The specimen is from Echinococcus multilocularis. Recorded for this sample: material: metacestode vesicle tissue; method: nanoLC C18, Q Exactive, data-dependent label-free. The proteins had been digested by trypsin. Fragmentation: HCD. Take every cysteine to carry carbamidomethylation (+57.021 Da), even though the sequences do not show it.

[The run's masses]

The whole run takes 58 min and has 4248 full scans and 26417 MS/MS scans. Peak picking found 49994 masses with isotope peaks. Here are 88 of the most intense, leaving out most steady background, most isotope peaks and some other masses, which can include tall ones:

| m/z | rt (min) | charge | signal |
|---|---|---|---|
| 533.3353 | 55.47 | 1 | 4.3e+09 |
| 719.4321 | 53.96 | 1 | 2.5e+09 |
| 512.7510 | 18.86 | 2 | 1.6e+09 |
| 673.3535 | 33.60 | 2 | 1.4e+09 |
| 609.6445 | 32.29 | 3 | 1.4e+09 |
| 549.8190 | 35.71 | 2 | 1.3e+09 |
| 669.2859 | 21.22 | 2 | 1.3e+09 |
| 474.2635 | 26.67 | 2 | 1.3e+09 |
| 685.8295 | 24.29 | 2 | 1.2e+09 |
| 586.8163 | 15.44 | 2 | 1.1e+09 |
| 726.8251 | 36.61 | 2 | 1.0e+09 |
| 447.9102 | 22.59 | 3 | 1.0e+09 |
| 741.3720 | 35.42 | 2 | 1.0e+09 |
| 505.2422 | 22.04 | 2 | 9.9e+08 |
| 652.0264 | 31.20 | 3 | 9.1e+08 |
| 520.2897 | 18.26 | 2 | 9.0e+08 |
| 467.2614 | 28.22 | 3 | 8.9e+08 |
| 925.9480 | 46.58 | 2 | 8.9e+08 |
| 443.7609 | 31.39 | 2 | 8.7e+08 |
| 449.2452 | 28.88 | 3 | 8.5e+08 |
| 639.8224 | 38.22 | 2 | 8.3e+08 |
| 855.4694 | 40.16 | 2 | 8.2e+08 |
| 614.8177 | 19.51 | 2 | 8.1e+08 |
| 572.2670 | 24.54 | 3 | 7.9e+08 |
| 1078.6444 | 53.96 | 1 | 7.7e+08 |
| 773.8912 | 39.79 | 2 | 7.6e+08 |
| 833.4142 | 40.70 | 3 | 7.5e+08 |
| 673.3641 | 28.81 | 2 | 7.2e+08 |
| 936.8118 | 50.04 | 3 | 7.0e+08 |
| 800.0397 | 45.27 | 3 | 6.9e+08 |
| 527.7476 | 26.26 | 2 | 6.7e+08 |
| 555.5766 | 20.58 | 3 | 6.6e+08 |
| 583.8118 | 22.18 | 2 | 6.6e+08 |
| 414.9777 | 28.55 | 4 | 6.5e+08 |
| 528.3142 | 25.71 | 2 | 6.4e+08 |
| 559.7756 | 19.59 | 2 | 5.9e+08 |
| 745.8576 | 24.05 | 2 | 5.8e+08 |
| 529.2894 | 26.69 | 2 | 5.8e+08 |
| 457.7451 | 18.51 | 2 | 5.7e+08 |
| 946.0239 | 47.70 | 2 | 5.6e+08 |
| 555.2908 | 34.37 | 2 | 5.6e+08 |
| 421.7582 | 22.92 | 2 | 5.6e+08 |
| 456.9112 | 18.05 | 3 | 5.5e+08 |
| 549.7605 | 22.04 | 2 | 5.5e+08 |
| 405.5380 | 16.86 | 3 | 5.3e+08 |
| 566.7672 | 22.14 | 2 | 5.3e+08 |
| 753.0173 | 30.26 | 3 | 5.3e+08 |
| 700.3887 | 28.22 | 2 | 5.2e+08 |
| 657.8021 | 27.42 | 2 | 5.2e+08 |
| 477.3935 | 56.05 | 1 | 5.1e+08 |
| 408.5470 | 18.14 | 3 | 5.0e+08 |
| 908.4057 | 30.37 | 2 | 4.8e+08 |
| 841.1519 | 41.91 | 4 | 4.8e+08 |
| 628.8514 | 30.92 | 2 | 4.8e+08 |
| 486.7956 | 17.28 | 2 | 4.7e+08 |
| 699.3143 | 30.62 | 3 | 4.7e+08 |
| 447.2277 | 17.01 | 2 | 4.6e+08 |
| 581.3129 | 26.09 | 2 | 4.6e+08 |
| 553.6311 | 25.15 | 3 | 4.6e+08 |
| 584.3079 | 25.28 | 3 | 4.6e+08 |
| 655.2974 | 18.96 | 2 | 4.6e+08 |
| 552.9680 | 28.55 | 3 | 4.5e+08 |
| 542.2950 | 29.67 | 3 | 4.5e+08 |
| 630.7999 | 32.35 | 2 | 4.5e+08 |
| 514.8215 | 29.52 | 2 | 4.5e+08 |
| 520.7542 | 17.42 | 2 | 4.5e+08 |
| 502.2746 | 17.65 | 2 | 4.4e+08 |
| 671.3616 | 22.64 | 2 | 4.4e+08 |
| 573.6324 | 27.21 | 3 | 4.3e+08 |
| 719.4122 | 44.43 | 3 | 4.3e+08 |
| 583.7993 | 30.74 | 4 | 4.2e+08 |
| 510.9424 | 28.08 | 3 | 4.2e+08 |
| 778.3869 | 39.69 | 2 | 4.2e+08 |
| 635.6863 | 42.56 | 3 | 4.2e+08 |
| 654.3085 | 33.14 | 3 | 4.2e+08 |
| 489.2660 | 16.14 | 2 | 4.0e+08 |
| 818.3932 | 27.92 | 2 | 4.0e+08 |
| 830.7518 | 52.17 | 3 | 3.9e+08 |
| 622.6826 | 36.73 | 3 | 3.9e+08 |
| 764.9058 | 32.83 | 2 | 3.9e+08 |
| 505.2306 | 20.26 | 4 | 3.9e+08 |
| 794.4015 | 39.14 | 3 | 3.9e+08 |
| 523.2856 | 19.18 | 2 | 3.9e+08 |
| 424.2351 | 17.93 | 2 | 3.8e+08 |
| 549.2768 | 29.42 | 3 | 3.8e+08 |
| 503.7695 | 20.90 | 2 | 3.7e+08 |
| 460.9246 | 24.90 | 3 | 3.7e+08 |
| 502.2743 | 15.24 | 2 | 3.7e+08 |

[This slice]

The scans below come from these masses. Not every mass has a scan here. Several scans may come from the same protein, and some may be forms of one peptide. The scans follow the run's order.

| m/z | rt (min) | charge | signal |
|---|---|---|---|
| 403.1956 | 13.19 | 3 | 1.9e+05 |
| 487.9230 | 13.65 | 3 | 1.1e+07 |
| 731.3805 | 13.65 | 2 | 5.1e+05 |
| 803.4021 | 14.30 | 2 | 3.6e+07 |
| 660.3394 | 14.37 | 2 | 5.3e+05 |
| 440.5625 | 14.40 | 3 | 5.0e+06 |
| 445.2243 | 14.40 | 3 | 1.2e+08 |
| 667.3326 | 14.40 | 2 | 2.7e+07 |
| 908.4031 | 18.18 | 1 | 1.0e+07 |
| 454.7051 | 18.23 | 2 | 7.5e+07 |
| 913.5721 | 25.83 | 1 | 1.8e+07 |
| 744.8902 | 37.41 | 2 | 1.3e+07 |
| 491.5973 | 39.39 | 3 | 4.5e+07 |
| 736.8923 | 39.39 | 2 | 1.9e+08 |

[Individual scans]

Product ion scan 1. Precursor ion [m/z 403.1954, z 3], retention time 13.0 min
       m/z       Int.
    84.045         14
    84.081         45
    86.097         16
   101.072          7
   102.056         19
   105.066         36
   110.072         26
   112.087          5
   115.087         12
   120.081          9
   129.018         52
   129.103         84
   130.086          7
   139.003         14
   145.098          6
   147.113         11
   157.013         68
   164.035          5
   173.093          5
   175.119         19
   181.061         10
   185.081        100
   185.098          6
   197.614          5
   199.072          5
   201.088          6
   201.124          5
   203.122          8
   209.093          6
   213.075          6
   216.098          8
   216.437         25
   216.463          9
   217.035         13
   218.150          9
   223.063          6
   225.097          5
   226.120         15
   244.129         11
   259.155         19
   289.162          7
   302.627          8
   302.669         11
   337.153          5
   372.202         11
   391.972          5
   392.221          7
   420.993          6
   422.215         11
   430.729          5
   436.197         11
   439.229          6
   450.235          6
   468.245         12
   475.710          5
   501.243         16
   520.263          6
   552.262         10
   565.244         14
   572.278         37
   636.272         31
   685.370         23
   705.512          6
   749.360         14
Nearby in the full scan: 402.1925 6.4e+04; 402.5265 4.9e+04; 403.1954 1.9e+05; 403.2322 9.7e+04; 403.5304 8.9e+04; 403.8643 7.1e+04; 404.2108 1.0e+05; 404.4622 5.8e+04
Peptide call: SQDKLAEM[Oxidation]NR (fairly confident, 90%)
Ion assignments:
| m/z | ion |
|---|---|
| 84.045 | imm(E-H2O) |
| 84.081 | imm(K-NH3) |
| 86.097 | imm(L/I) |
| 101.072 | imm(Q) |
| 102.056 | imm(E) |
| 112.087 | imm(R-NH3) |
| 175.119 | y(1)+ |
| 199.072 | b(2)-NH3+ |
| 216.098 | b(2)+ |
| 289.162 | y(2)+ |
| 372.202 | y(3)-CH4SO+ |
| 436.197 | y(3)+ |
| 439.229 | y(7)++ |
| 501.243 | y(4)-CH4SO+ |
| 552.262 | y(9)-NH3++ |
| 565.244 | y(4)+ |
| 572.278 | y(5)-CH4SO+ |
| 636.272 | y(5)+ |
| 749.360 | y(6)+ |

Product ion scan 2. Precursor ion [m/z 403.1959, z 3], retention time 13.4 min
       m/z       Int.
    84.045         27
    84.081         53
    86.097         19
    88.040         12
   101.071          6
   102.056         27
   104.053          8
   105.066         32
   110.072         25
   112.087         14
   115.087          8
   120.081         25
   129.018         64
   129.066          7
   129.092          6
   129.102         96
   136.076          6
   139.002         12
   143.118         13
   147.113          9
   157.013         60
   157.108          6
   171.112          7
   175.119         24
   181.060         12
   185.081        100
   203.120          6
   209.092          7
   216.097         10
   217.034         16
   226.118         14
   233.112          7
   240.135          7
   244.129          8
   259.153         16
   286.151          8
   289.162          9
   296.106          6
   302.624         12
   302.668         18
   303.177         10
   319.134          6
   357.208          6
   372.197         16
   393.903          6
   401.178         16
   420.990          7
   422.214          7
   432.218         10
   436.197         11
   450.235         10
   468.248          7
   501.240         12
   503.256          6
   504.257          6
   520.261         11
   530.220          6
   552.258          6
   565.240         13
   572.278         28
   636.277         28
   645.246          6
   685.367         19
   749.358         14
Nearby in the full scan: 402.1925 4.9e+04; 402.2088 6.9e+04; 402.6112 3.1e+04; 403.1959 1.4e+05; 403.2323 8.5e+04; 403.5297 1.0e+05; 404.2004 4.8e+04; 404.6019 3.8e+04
Same precursor as scan 1 and at about the same time. The peaks in common include that scan's b(2)+, y(1)+, y(2)+, y(3)+, y(4)+, y(5)+ and y(6)+.
Peptide call: SQDKLAEM[Oxidation]NR (fairly confident, 90%)
Ion assignments:
| m/z | ion |
|---|---|
| 84.045 | imm(E-H2O) |
| 84.081 | imm(K-NH3) |
| 86.097 | imm(L/I) |
| 88.040 | imm(D) |
| 101.071 | imm(Q) |
| 102.056 | imm(E) |
| 104.053 | imm(M) |
| 112.087 | imm(R-NH3) |
| 157.108 | y(1)-H2O+ |
| 175.119 | y(1)+ |
| 216.097 | b(2)+ |
| 289.162 | y(2)+ |
| 372.197 | y(3)-CH4SO+ |
| 436.197 | y(3)+ |
| 501.240 | y(4)-CH4SO+ |
| 552.258 | y(9)-NH3++ |
| 565.240 | y(4)+ |
| 572.278 | y(5)-CH4SO+ |
| 636.277 | y(5)+ |
| 685.367 | y(6)-CH4SO+ |
| 749.358 | y(6)+ |

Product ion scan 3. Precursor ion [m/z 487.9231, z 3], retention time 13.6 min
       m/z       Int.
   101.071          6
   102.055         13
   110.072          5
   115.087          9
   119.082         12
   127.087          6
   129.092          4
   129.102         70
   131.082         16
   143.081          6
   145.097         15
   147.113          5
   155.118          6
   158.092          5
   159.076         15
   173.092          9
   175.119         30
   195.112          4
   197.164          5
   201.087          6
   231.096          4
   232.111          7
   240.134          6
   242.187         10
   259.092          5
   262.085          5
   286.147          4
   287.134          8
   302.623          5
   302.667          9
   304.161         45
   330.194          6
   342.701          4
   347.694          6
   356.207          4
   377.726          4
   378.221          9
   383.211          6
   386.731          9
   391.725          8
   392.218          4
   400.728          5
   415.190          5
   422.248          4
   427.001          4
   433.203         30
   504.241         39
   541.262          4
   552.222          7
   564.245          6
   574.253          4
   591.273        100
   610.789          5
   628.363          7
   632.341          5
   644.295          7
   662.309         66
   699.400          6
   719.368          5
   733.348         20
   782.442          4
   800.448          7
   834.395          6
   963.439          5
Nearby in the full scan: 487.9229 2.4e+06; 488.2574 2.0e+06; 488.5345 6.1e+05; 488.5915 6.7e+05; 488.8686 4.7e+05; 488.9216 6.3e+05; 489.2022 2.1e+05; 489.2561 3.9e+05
Peptide call: KLKEETAASAEER (confident, 99%)
Ion assignments:
| m/z | ion |
|---|---|
| 102.055 | imm(E) |
| 115.087 | int AA-CO |
| 131.082 | int AS-CO |
| 143.081 | int AA |
| 145.097 | int TA-CO |
| 158.092 | y(1)-NH3+ |
| 159.076 | int AS |
| 173.092 | int TA |
| 175.119 | y(1)+ |
| 201.087 | int AE |
| 231.096 | int ET |
| 242.187 | b(2)+ |
| 259.092 | int EE |
| 286.147 | y(2)-H2O+ |
| 287.134 | y(2)-NH3+ |
| 304.161 | y(2)+ |
| 356.207 | b(6)-H2O++ |
| 391.725 | b(7)-H2O++ |
| 392.218 | b(7)-NH3++ |
| 400.728 | b(7)++ |
| 415.190 | y(3)-H2O+ |
| 433.203 | y(3)+ |
| 504.241 | y(4)+ |
| 574.253 | y(5)-NH3+ |
| 591.273 | y(5)+ |
| 610.789 | y(11)++ |
| 628.363 | b(5)+ |
| 644.295 | y(6)-H2O+ |
| 662.309 | y(6)+ |
| 733.348 | y(7)+ |
| 782.442 | b(7)-H2O+ |
| 800.448 | b(7)+ |
| 834.395 | y(8)+ |
| 963.439 | y(9)+ |

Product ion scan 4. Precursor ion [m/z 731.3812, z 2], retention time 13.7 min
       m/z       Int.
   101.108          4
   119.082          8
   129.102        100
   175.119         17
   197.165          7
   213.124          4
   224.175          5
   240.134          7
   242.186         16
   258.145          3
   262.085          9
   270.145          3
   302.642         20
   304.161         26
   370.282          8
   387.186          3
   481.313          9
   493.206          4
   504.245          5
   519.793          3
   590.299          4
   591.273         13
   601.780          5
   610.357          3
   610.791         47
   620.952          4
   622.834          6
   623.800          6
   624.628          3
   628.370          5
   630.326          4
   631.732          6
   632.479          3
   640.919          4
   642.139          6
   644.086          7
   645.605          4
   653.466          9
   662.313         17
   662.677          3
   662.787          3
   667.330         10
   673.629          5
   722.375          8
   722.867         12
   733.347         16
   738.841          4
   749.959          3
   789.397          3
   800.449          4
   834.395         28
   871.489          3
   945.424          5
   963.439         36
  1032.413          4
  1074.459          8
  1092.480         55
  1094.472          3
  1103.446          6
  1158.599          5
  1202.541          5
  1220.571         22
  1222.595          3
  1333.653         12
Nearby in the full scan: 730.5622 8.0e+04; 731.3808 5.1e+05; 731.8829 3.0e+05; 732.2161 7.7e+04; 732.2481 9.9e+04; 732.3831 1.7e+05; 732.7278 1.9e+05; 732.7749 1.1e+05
Same neutral mass as scan 3, at another charge and at about the same time. Recurring here: scan 3's y(2)+, y(4)+, y(5)+, y(6)+, y(7)+, y(8)+, y(9)+ and y(11)++.
Peptide call: KLKEETAASAEER (confident, 99%)
Ion assignments:
| m/z | ion |
|---|---|
| 101.108 | a(1)+ |
| 175.119 | y(1)+ |
| 224.175 | b(2)-H2O+ |
| 240.134 | int KE-H2O |
| 242.186 | b(2)+ |
| 258.145 | int KE |
| 304.161 | y(2)+ |
| 370.282 | b(3)+ |
| 387.186 | int KEE |
| 481.313 | b(4)-H2O+ |
| 504.245 | y(4)+ |
| 591.273 | y(5)+ |
| 601.780 | y(11)-H2O++ |
| 610.357 | b(5)-H2O+ |
| 610.791 | y(11)++ |
| 628.370 | b(5)+ |
| 662.313 | y(6)+ |
| 667.330 | y(12)++ |
| 722.375 | precursor-H2O++ |
| 722.867 | precursor-NH3++ |
| 733.347 | y(7)+ |
| 800.449 | b(7)+ |
| 834.395 | y(8)+ |
| 871.489 | b(8)+ |
| 945.424 | y(9)-H2O+ |
| 963.439 | y(9)+ |
| 1092.480 | y(10)+ |
| 1158.599 | b(11)+ |
| 1220.571 | y(11)+ |
| 1333.653 | y(12)+ |

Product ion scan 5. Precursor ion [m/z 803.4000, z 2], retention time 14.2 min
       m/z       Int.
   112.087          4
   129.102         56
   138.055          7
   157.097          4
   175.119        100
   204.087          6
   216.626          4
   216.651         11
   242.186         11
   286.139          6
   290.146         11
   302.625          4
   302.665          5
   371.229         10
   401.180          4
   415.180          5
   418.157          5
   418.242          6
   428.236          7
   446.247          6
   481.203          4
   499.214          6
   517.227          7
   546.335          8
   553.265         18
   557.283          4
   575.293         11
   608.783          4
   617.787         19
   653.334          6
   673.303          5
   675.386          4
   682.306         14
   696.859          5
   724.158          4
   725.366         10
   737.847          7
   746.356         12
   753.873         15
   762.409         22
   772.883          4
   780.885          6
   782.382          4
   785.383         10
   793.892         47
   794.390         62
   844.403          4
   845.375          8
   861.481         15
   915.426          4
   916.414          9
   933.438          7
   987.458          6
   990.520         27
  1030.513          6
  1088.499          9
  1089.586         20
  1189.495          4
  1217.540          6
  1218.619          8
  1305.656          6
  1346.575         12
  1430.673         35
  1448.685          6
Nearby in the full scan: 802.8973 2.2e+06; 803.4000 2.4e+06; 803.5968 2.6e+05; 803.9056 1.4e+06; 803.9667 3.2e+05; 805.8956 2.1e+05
Peptide call: LKEETAASAEERDR as its M+1 isotope (confident, 99%)
Ion assignments:
| m/z | ion |
|---|---|
| 112.087 | imm(R-NH3) |
| 175.119 | y(1)+ |
| 242.186 | b(2)+ |
| 290.146 | y(2)+ |
| 371.229 | b(3)+ |
| 401.180 | int ERD |
| 428.236 | y(3)-H2O+ |
| 446.247 | y(3)+ |
| 553.265 | y(10)++ |
| 557.283 | y(4)-H2O+ |
| 575.293 | y(4)+ |
| 608.783 | y(11)-H2O++ |
| 617.787 | y(11)++ |
| 673.303 | y(12)-H2O++ |
| 682.306 | y(12)++ |
| 737.847 | y(13)-NH3++ |
| 746.356 | y(13)++ |
| 793.892 | precursor-H2O++ |
| 794.390 | precursor-NH3++ |
| 845.375 | y(7)-NH3+ |
| 915.426 | y(8)-H2O+ |
| 916.414 | y(8)-NH3+ |
| 933.438 | y(8)+ |
| 987.458 | y(9)-NH3+ |
| 1030.513 | b(10)+ |
| 1088.499 | y(10)-NH3+ |
| 1217.540 | y(11)-NH3+ |
| 1346.575 | y(12)-NH3+ |
| 1430.673 | b(13)+ |

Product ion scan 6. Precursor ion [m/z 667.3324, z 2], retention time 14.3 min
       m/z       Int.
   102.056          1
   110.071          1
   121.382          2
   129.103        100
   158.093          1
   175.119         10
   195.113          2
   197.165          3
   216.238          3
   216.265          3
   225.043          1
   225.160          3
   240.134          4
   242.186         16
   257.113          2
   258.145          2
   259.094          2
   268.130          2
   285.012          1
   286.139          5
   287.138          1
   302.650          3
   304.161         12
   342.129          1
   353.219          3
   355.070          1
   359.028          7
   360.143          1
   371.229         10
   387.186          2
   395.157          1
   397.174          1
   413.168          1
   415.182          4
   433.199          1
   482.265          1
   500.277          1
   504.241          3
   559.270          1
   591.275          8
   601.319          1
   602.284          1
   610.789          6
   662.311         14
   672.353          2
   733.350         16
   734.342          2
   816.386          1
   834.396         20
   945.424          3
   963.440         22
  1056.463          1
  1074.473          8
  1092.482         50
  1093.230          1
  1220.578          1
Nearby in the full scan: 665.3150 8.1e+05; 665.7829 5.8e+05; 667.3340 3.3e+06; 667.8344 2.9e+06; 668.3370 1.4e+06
Relative to scan 3, this peptide measures about 128.10 Da lighter. Shared peaks include that scan's y(2)+, y(4)+, y(5)+, y(6)+, y(7)+, y(8)+, y(9)+ and y(11)++. Shifted by that mass: scan 3's b(5)+ to 500.277 (b(4)+ here), b(7)+ to 672.353 (b(6)+ here).
Peptide call: LKEETAASAEER (confident, 99%)
Ion assignments:
| m/z | ion |
|---|---|
| 102.056 | imm(E) |
| 158.093 | y(1)-NH3+ |
| 175.119 | y(1)+ |
| 225.160 | b(2)-NH3+ |
| 240.134 | int KE-H2O |
| 242.186 | b(2)+ |
| 258.145 | int KE |
| 259.094 | int EE |
| 287.138 | y(2)-NH3+ |
| 304.161 | y(2)+ |
| 342.129 | int EET-H2O |
| 353.219 | b(3)-H2O+ |
| 360.143 | int EET |
| 371.229 | b(3)+ |
| 387.186 | int KEE |
| 482.265 | b(4)-H2O+ |
| 500.277 | b(4)+ |
| 504.241 | y(4)+ |
| 591.275 | y(5)+ |
| 601.319 | b(5)+ |
| 602.284 | y(11)-NH3++ |
| 610.789 | y(11)++ |
| 662.311 | y(6)+ |
| 672.353 | b(6)+ |
| 733.350 | y(7)+ |
| 816.386 | y(8)-H2O+ |
| 834.396 | y(8)+ |
| 945.424 | y(9)-H2O+ |
| 963.440 | y(9)+ |
| 1074.473 | y(10)-H2O+ |
| 1092.482 | y(10)+ |
| 1220.578 | y(11)+ |

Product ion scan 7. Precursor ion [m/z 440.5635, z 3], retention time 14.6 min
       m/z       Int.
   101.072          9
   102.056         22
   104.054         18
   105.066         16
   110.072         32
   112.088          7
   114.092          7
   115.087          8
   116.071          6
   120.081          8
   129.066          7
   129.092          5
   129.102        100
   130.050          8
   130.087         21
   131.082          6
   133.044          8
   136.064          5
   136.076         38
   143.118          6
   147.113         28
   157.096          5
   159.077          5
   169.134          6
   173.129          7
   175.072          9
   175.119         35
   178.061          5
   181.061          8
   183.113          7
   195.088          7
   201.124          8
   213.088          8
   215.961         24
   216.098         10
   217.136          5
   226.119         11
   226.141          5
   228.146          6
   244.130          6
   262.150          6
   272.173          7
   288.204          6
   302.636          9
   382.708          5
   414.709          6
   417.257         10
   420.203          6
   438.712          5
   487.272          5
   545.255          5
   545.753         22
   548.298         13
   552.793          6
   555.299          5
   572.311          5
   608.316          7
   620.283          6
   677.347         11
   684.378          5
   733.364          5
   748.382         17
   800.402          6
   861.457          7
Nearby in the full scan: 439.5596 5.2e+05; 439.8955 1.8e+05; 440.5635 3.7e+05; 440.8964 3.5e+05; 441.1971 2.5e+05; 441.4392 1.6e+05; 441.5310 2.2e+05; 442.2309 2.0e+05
Relative to scan 2, this peptide measures about 112.10 Da heavier. Shared peaks include scan 2's b(2)+. Shifted by that mass: scan 2's y(3)+ to 548.298 (y(4)+ here), y(4)+ to 677.347 (y(5)+ here), y(5)+ to 748.382 (y(6)+ here), y(6)+ to 861.457 (y(7)+ here).
Peptide call: SQDKLAEMNRK (confident, 99%)
Ion assignments:
| m/z | ion |
|---|---|
| 101.072 | imm(Q) |
| 102.056 | imm(E) |
| 104.054 | imm(M) |
| 112.088 | imm(R-NH3) |
| 129.102 | y(1)-H2O+ |
| 130.087 | y(1)-NH3+ |
| 147.113 | y(1)+ |
| 216.098 | b(2)+ |
| 417.257 | y(3)+ |
| 548.298 | y(4)+ |
| 552.793 | y(9)++ |
| 572.311 | b(5)+ |
| 608.316 | y(10)-NH3++ |
| 677.347 | y(5)+ |
| 748.382 | y(6)+ |
| 861.457 | y(7)+ |

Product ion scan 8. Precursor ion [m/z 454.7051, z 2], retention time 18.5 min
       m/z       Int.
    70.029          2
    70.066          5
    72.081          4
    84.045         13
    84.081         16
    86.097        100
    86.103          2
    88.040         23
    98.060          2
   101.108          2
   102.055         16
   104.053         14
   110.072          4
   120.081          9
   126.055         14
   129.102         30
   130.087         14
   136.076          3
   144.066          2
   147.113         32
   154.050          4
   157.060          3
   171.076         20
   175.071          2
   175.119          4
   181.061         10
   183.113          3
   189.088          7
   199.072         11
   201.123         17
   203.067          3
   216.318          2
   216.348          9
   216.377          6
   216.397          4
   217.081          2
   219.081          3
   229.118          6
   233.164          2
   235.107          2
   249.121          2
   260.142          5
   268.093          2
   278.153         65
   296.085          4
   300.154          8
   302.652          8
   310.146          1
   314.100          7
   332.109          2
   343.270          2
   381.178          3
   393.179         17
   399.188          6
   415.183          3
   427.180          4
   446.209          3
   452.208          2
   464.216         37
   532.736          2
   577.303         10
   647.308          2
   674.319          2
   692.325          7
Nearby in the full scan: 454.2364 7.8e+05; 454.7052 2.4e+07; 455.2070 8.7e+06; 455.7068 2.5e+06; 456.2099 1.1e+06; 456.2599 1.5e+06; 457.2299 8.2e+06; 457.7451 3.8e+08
Peptide call: ESDLADMK (confident, 99%)
Ion assignments:
| m/z | ion |
|---|---|
| 84.045 | imm(E-H2O) |
| 84.081 | imm(K-NH3) |
| 86.097 | imm(L/I) |
| 88.040 | imm(D) |
| 101.108 | imm(K) |
| 102.055 | a(1)+ |
| 104.053 | imm(M) |
| 129.102 | y(1)-H2O+ |
| 130.087 | y(1)-NH3+ |
| 147.113 | y(1)+ |
| 175.071 | int SD-CO |
| 189.088 | a(2)+ |
| 199.072 | b(2)-H2O+ |
| 201.123 | int DL-CO |
| 203.067 | int SD |
| 217.081 | b(2)+ |
| 229.118 | int DL |
| 260.142 | y(2)-H2O+ |
| 278.153 | y(2)+ |
| 300.154 | int DLA |
| 314.100 | b(3)-H2O+ |
| 332.109 | b(3)+ |
| 381.178 | y(7)-H2O++ |
| 393.179 | y(3)+ |
| 415.183 | int DLAD |
| 427.180 | b(4)-H2O+ |
| 446.209 | y(4)-H2O+ |
| 464.216 | y(4)+ |
| 577.303 | y(5)+ |
| 674.319 | y(6)-H2O+ |
| 692.325 | y(6)+ |

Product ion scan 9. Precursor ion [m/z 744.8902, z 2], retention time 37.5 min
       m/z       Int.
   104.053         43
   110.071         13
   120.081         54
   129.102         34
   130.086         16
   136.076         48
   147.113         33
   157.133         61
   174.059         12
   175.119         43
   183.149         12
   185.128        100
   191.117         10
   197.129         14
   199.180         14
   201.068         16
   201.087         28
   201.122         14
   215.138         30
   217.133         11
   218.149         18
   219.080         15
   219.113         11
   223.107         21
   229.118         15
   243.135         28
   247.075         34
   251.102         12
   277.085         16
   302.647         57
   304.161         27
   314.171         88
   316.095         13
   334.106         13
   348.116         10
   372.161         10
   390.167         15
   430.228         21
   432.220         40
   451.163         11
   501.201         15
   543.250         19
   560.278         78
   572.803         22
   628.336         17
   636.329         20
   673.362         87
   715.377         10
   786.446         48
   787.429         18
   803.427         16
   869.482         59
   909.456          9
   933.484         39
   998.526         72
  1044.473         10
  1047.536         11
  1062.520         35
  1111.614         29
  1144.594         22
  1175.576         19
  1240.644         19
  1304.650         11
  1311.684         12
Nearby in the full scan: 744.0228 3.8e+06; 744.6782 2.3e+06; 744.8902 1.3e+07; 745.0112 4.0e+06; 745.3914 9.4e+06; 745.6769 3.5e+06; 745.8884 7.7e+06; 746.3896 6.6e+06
Peptide call: IAELEM[Oxidation]LLQQER (confident, 99%)
Ion assignments:
| m/z | ion |
|---|---|
| 104.053 | imm(M) |
| 157.133 | a(2)+ |
| 175.119 | y(1)+ |
| 185.128 | b(2)+ |
| 201.087 | int AE |
| 215.138 | int EL-CO |
| 243.135 | int EL |
| 277.085 | int EM[Oxidation] |
| 304.161 | y(2)+ |
| 314.171 | b(3)+ |
| 372.161 | int LEM[Oxidation]-H2O |
| 390.167 | int LEM[Oxidation] |
| 432.220 | y(3)+ |
| 543.250 | y(4)-NH3+ |
| 560.278 | y(4)+ |
| 673.362 | y(5)+ |
| 786.446 | y(6)+ |
| 869.482 | y(7)-CH4SO+ |
| 933.484 | y(7)+ |
| 998.526 | y(8)-CH4SO+ |
| 1062.520 | y(8)+ |
| 1111.614 | y(9)-CH4SO+ |
| 1304.650 | y(10)+ |
| 1311.684 | y(11)-CH4SO+ |

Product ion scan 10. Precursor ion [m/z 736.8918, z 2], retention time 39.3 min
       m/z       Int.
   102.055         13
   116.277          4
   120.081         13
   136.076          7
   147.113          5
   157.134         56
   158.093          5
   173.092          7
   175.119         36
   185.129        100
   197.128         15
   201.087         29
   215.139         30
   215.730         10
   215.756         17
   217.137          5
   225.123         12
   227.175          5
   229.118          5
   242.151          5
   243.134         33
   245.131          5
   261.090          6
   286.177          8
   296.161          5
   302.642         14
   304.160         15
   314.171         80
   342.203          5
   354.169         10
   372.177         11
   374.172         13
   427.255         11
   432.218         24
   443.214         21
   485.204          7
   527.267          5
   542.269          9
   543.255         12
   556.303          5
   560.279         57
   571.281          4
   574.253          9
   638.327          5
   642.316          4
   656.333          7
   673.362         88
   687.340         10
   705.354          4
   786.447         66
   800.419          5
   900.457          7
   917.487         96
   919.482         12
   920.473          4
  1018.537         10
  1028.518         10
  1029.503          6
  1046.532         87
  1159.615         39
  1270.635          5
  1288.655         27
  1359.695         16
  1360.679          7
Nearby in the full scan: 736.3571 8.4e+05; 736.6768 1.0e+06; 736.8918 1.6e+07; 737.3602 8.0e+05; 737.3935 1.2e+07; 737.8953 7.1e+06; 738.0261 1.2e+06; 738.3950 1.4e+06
Against scan 9, this peptide measures about 16.00 Da lighter. Shared peaks include that scan's b(2)+, b(3)+, y(1)+, y(2)+, y(3)+, y(4)+, y(5)+ and y(6)+. Shifted by that mass: scan 9's y(7)+ to 917.487, y(8)+ to 1046.532, y(10)+ to 1288.655.
Peptide call: IAELEMLLQQER (confident, 99%)
Ion assignments:
| m/z | ion |
|---|---|
| 102.055 | imm(E) |
| 157.134 | a(2)+ |
| 158.093 | y(1)-NH3+ |
| 173.092 | int AE-CO |
| 175.119 | y(1)+ |
| 185.129 | b(2)+ |
| 201.087 | int AE |
| 215.139 | int EL-CO |
| 217.137 | int ML-CO |
| 225.123 | int EL-H2O |
| 227.175 | int LL |
| 242.151 | int LQ |
| 243.134 | int EL |
| 245.131 | int ML |
| 261.090 | int EM |
| 286.177 | a(3)+ |
| 296.161 | b(3)-H2O+ |
| 304.160 | y(2)+ |
| 314.171 | b(3)+ |
| 354.169 | int ELE-H2O |
| 372.177 | int ELE |
| 374.172 | int LEM |
| 427.255 | b(4)+ |
| 432.218 | y(3)+ |
| 443.214 | int AELE |
| 542.269 | y(4)-H2O+ |
| 543.255 | y(4)-NH3+ |
| 556.303 | b(5)+ |
| 560.279 | y(4)+ |
| 656.333 | y(5)-NH3+ |
| 673.362 | y(5)+ |
| 687.340 | b(6)+ |
| 786.447 | y(6)+ |
| 800.419 | b(7)+ |
| 900.457 | y(7)-NH3+ |
| 917.487 | y(7)+ |
| 1028.518 | y(8)-H2O+ |
| 1029.503 | y(8)-NH3+ |
| 1046.532 | y(8)+ |
| 1159.615 | y(9)+ |
| 1270.635 | y(10)-H2O+ |
| 1288.655 | y(10)+ |
| 1359.695 | y(11)+ |

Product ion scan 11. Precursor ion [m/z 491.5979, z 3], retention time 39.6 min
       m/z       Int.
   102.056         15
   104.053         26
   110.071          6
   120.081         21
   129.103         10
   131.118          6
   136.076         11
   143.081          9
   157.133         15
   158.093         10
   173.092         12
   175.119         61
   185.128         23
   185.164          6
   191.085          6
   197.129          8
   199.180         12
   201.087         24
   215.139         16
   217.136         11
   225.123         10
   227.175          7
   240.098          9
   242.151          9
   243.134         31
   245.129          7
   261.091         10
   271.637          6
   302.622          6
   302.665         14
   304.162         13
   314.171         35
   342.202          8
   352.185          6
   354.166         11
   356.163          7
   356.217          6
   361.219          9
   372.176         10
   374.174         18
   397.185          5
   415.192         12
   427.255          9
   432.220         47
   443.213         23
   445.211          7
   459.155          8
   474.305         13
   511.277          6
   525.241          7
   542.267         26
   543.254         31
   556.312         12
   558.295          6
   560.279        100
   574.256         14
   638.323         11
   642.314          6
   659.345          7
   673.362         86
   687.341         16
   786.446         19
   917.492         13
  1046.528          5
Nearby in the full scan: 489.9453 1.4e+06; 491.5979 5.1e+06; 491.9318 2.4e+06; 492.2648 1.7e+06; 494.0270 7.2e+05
The same neutral mass as scan 10, at another charge and at about the same time. The peaks in common include that scan's y(1)+, y(2)+, y(3)+, y(4)+, y(5)+, y(6)+, y(7)+ and y(8)+.
Peptide call: IAELEMLLQQER (confident, 99%)
Ion assignments:
| m/z | ion |
|---|---|
| 102.056 | imm(E) |
| 104.053 | imm(M) |
| 157.133 | a(2)+ |
| 158.093 | y(1)-NH3+ |
| 173.092 | int AE-CO |
| 175.119 | y(1)+ |
| 185.128 | b(2)+ |
| 199.180 | int LL-CO |
| 201.087 | int AE |
| 215.139 | int EL-CO |
| 217.136 | int ML-CO |
| 225.123 | int EL-H2O |
| 227.175 | int LL |
| 242.151 | int LQ |
| 243.134 | int EL |
| 245.129 | int ML |
| 261.091 | int EM |
| 271.637 | y(4)-H2O++ |
| 304.162 | y(2)+ |
| 314.171 | b(3)+ |
| 354.166 | int ELE-H2O |
| 356.163 | int LEM-H2O |
| 372.176 | int ELE |
| 374.174 | int LEM |
| 415.192 | y(3)-NH3+ |
| 427.255 | b(4)+ |
| 432.220 | y(3)+ |
| 443.213 | int AELE |
| 542.267 | y(4)-H2O+ |
| 543.254 | y(4)-NH3+ |
| 560.279 | y(4)+ |
| 659.345 | a(6)+ |
| 673.362 | y(5)+ |
| 687.341 | b(6)+ |
| 786.446 | y(6)+ |
| 917.492 | y(7)+ |
| 1046.528 | y(8)+ |

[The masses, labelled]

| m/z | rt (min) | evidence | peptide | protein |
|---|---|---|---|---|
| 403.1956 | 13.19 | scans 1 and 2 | SQDKLAEM[Oxidation]NR | elp |
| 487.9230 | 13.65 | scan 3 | KLKEETAASAEER | elp |
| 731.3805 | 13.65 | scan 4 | KLKEETAASAEER | elp |
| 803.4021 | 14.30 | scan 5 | LKEETAASAEERDR as its M+1 isotope | elp |
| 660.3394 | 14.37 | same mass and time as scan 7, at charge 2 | SQDKLAEMNRK | elp |
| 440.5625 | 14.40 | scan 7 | SQDKLAEMNRK | elp |
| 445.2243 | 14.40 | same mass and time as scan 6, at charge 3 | LKEETAASAEER | elp |
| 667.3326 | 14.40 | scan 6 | LKEETAASAEER | elp |
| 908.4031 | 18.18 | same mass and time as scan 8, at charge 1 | ESDLADMK | elp |
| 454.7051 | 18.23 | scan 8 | ESDLADMK | elp |
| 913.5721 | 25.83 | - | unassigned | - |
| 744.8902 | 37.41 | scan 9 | IAELEM[Oxidation]LLQQER | elp |
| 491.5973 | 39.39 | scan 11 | IAELEMLLQQER | elp |
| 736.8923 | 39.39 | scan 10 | IAELEMLLQQER | elp |

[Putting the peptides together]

- Scans 1, 2, 3, 4, 5, 6, 7, 8, 9, 10 and 11: 7 peptides of Antigen II/3 (elp, Q05768). These scans cover residues 350-357, 367-378 and 387-411 of its 559 residues.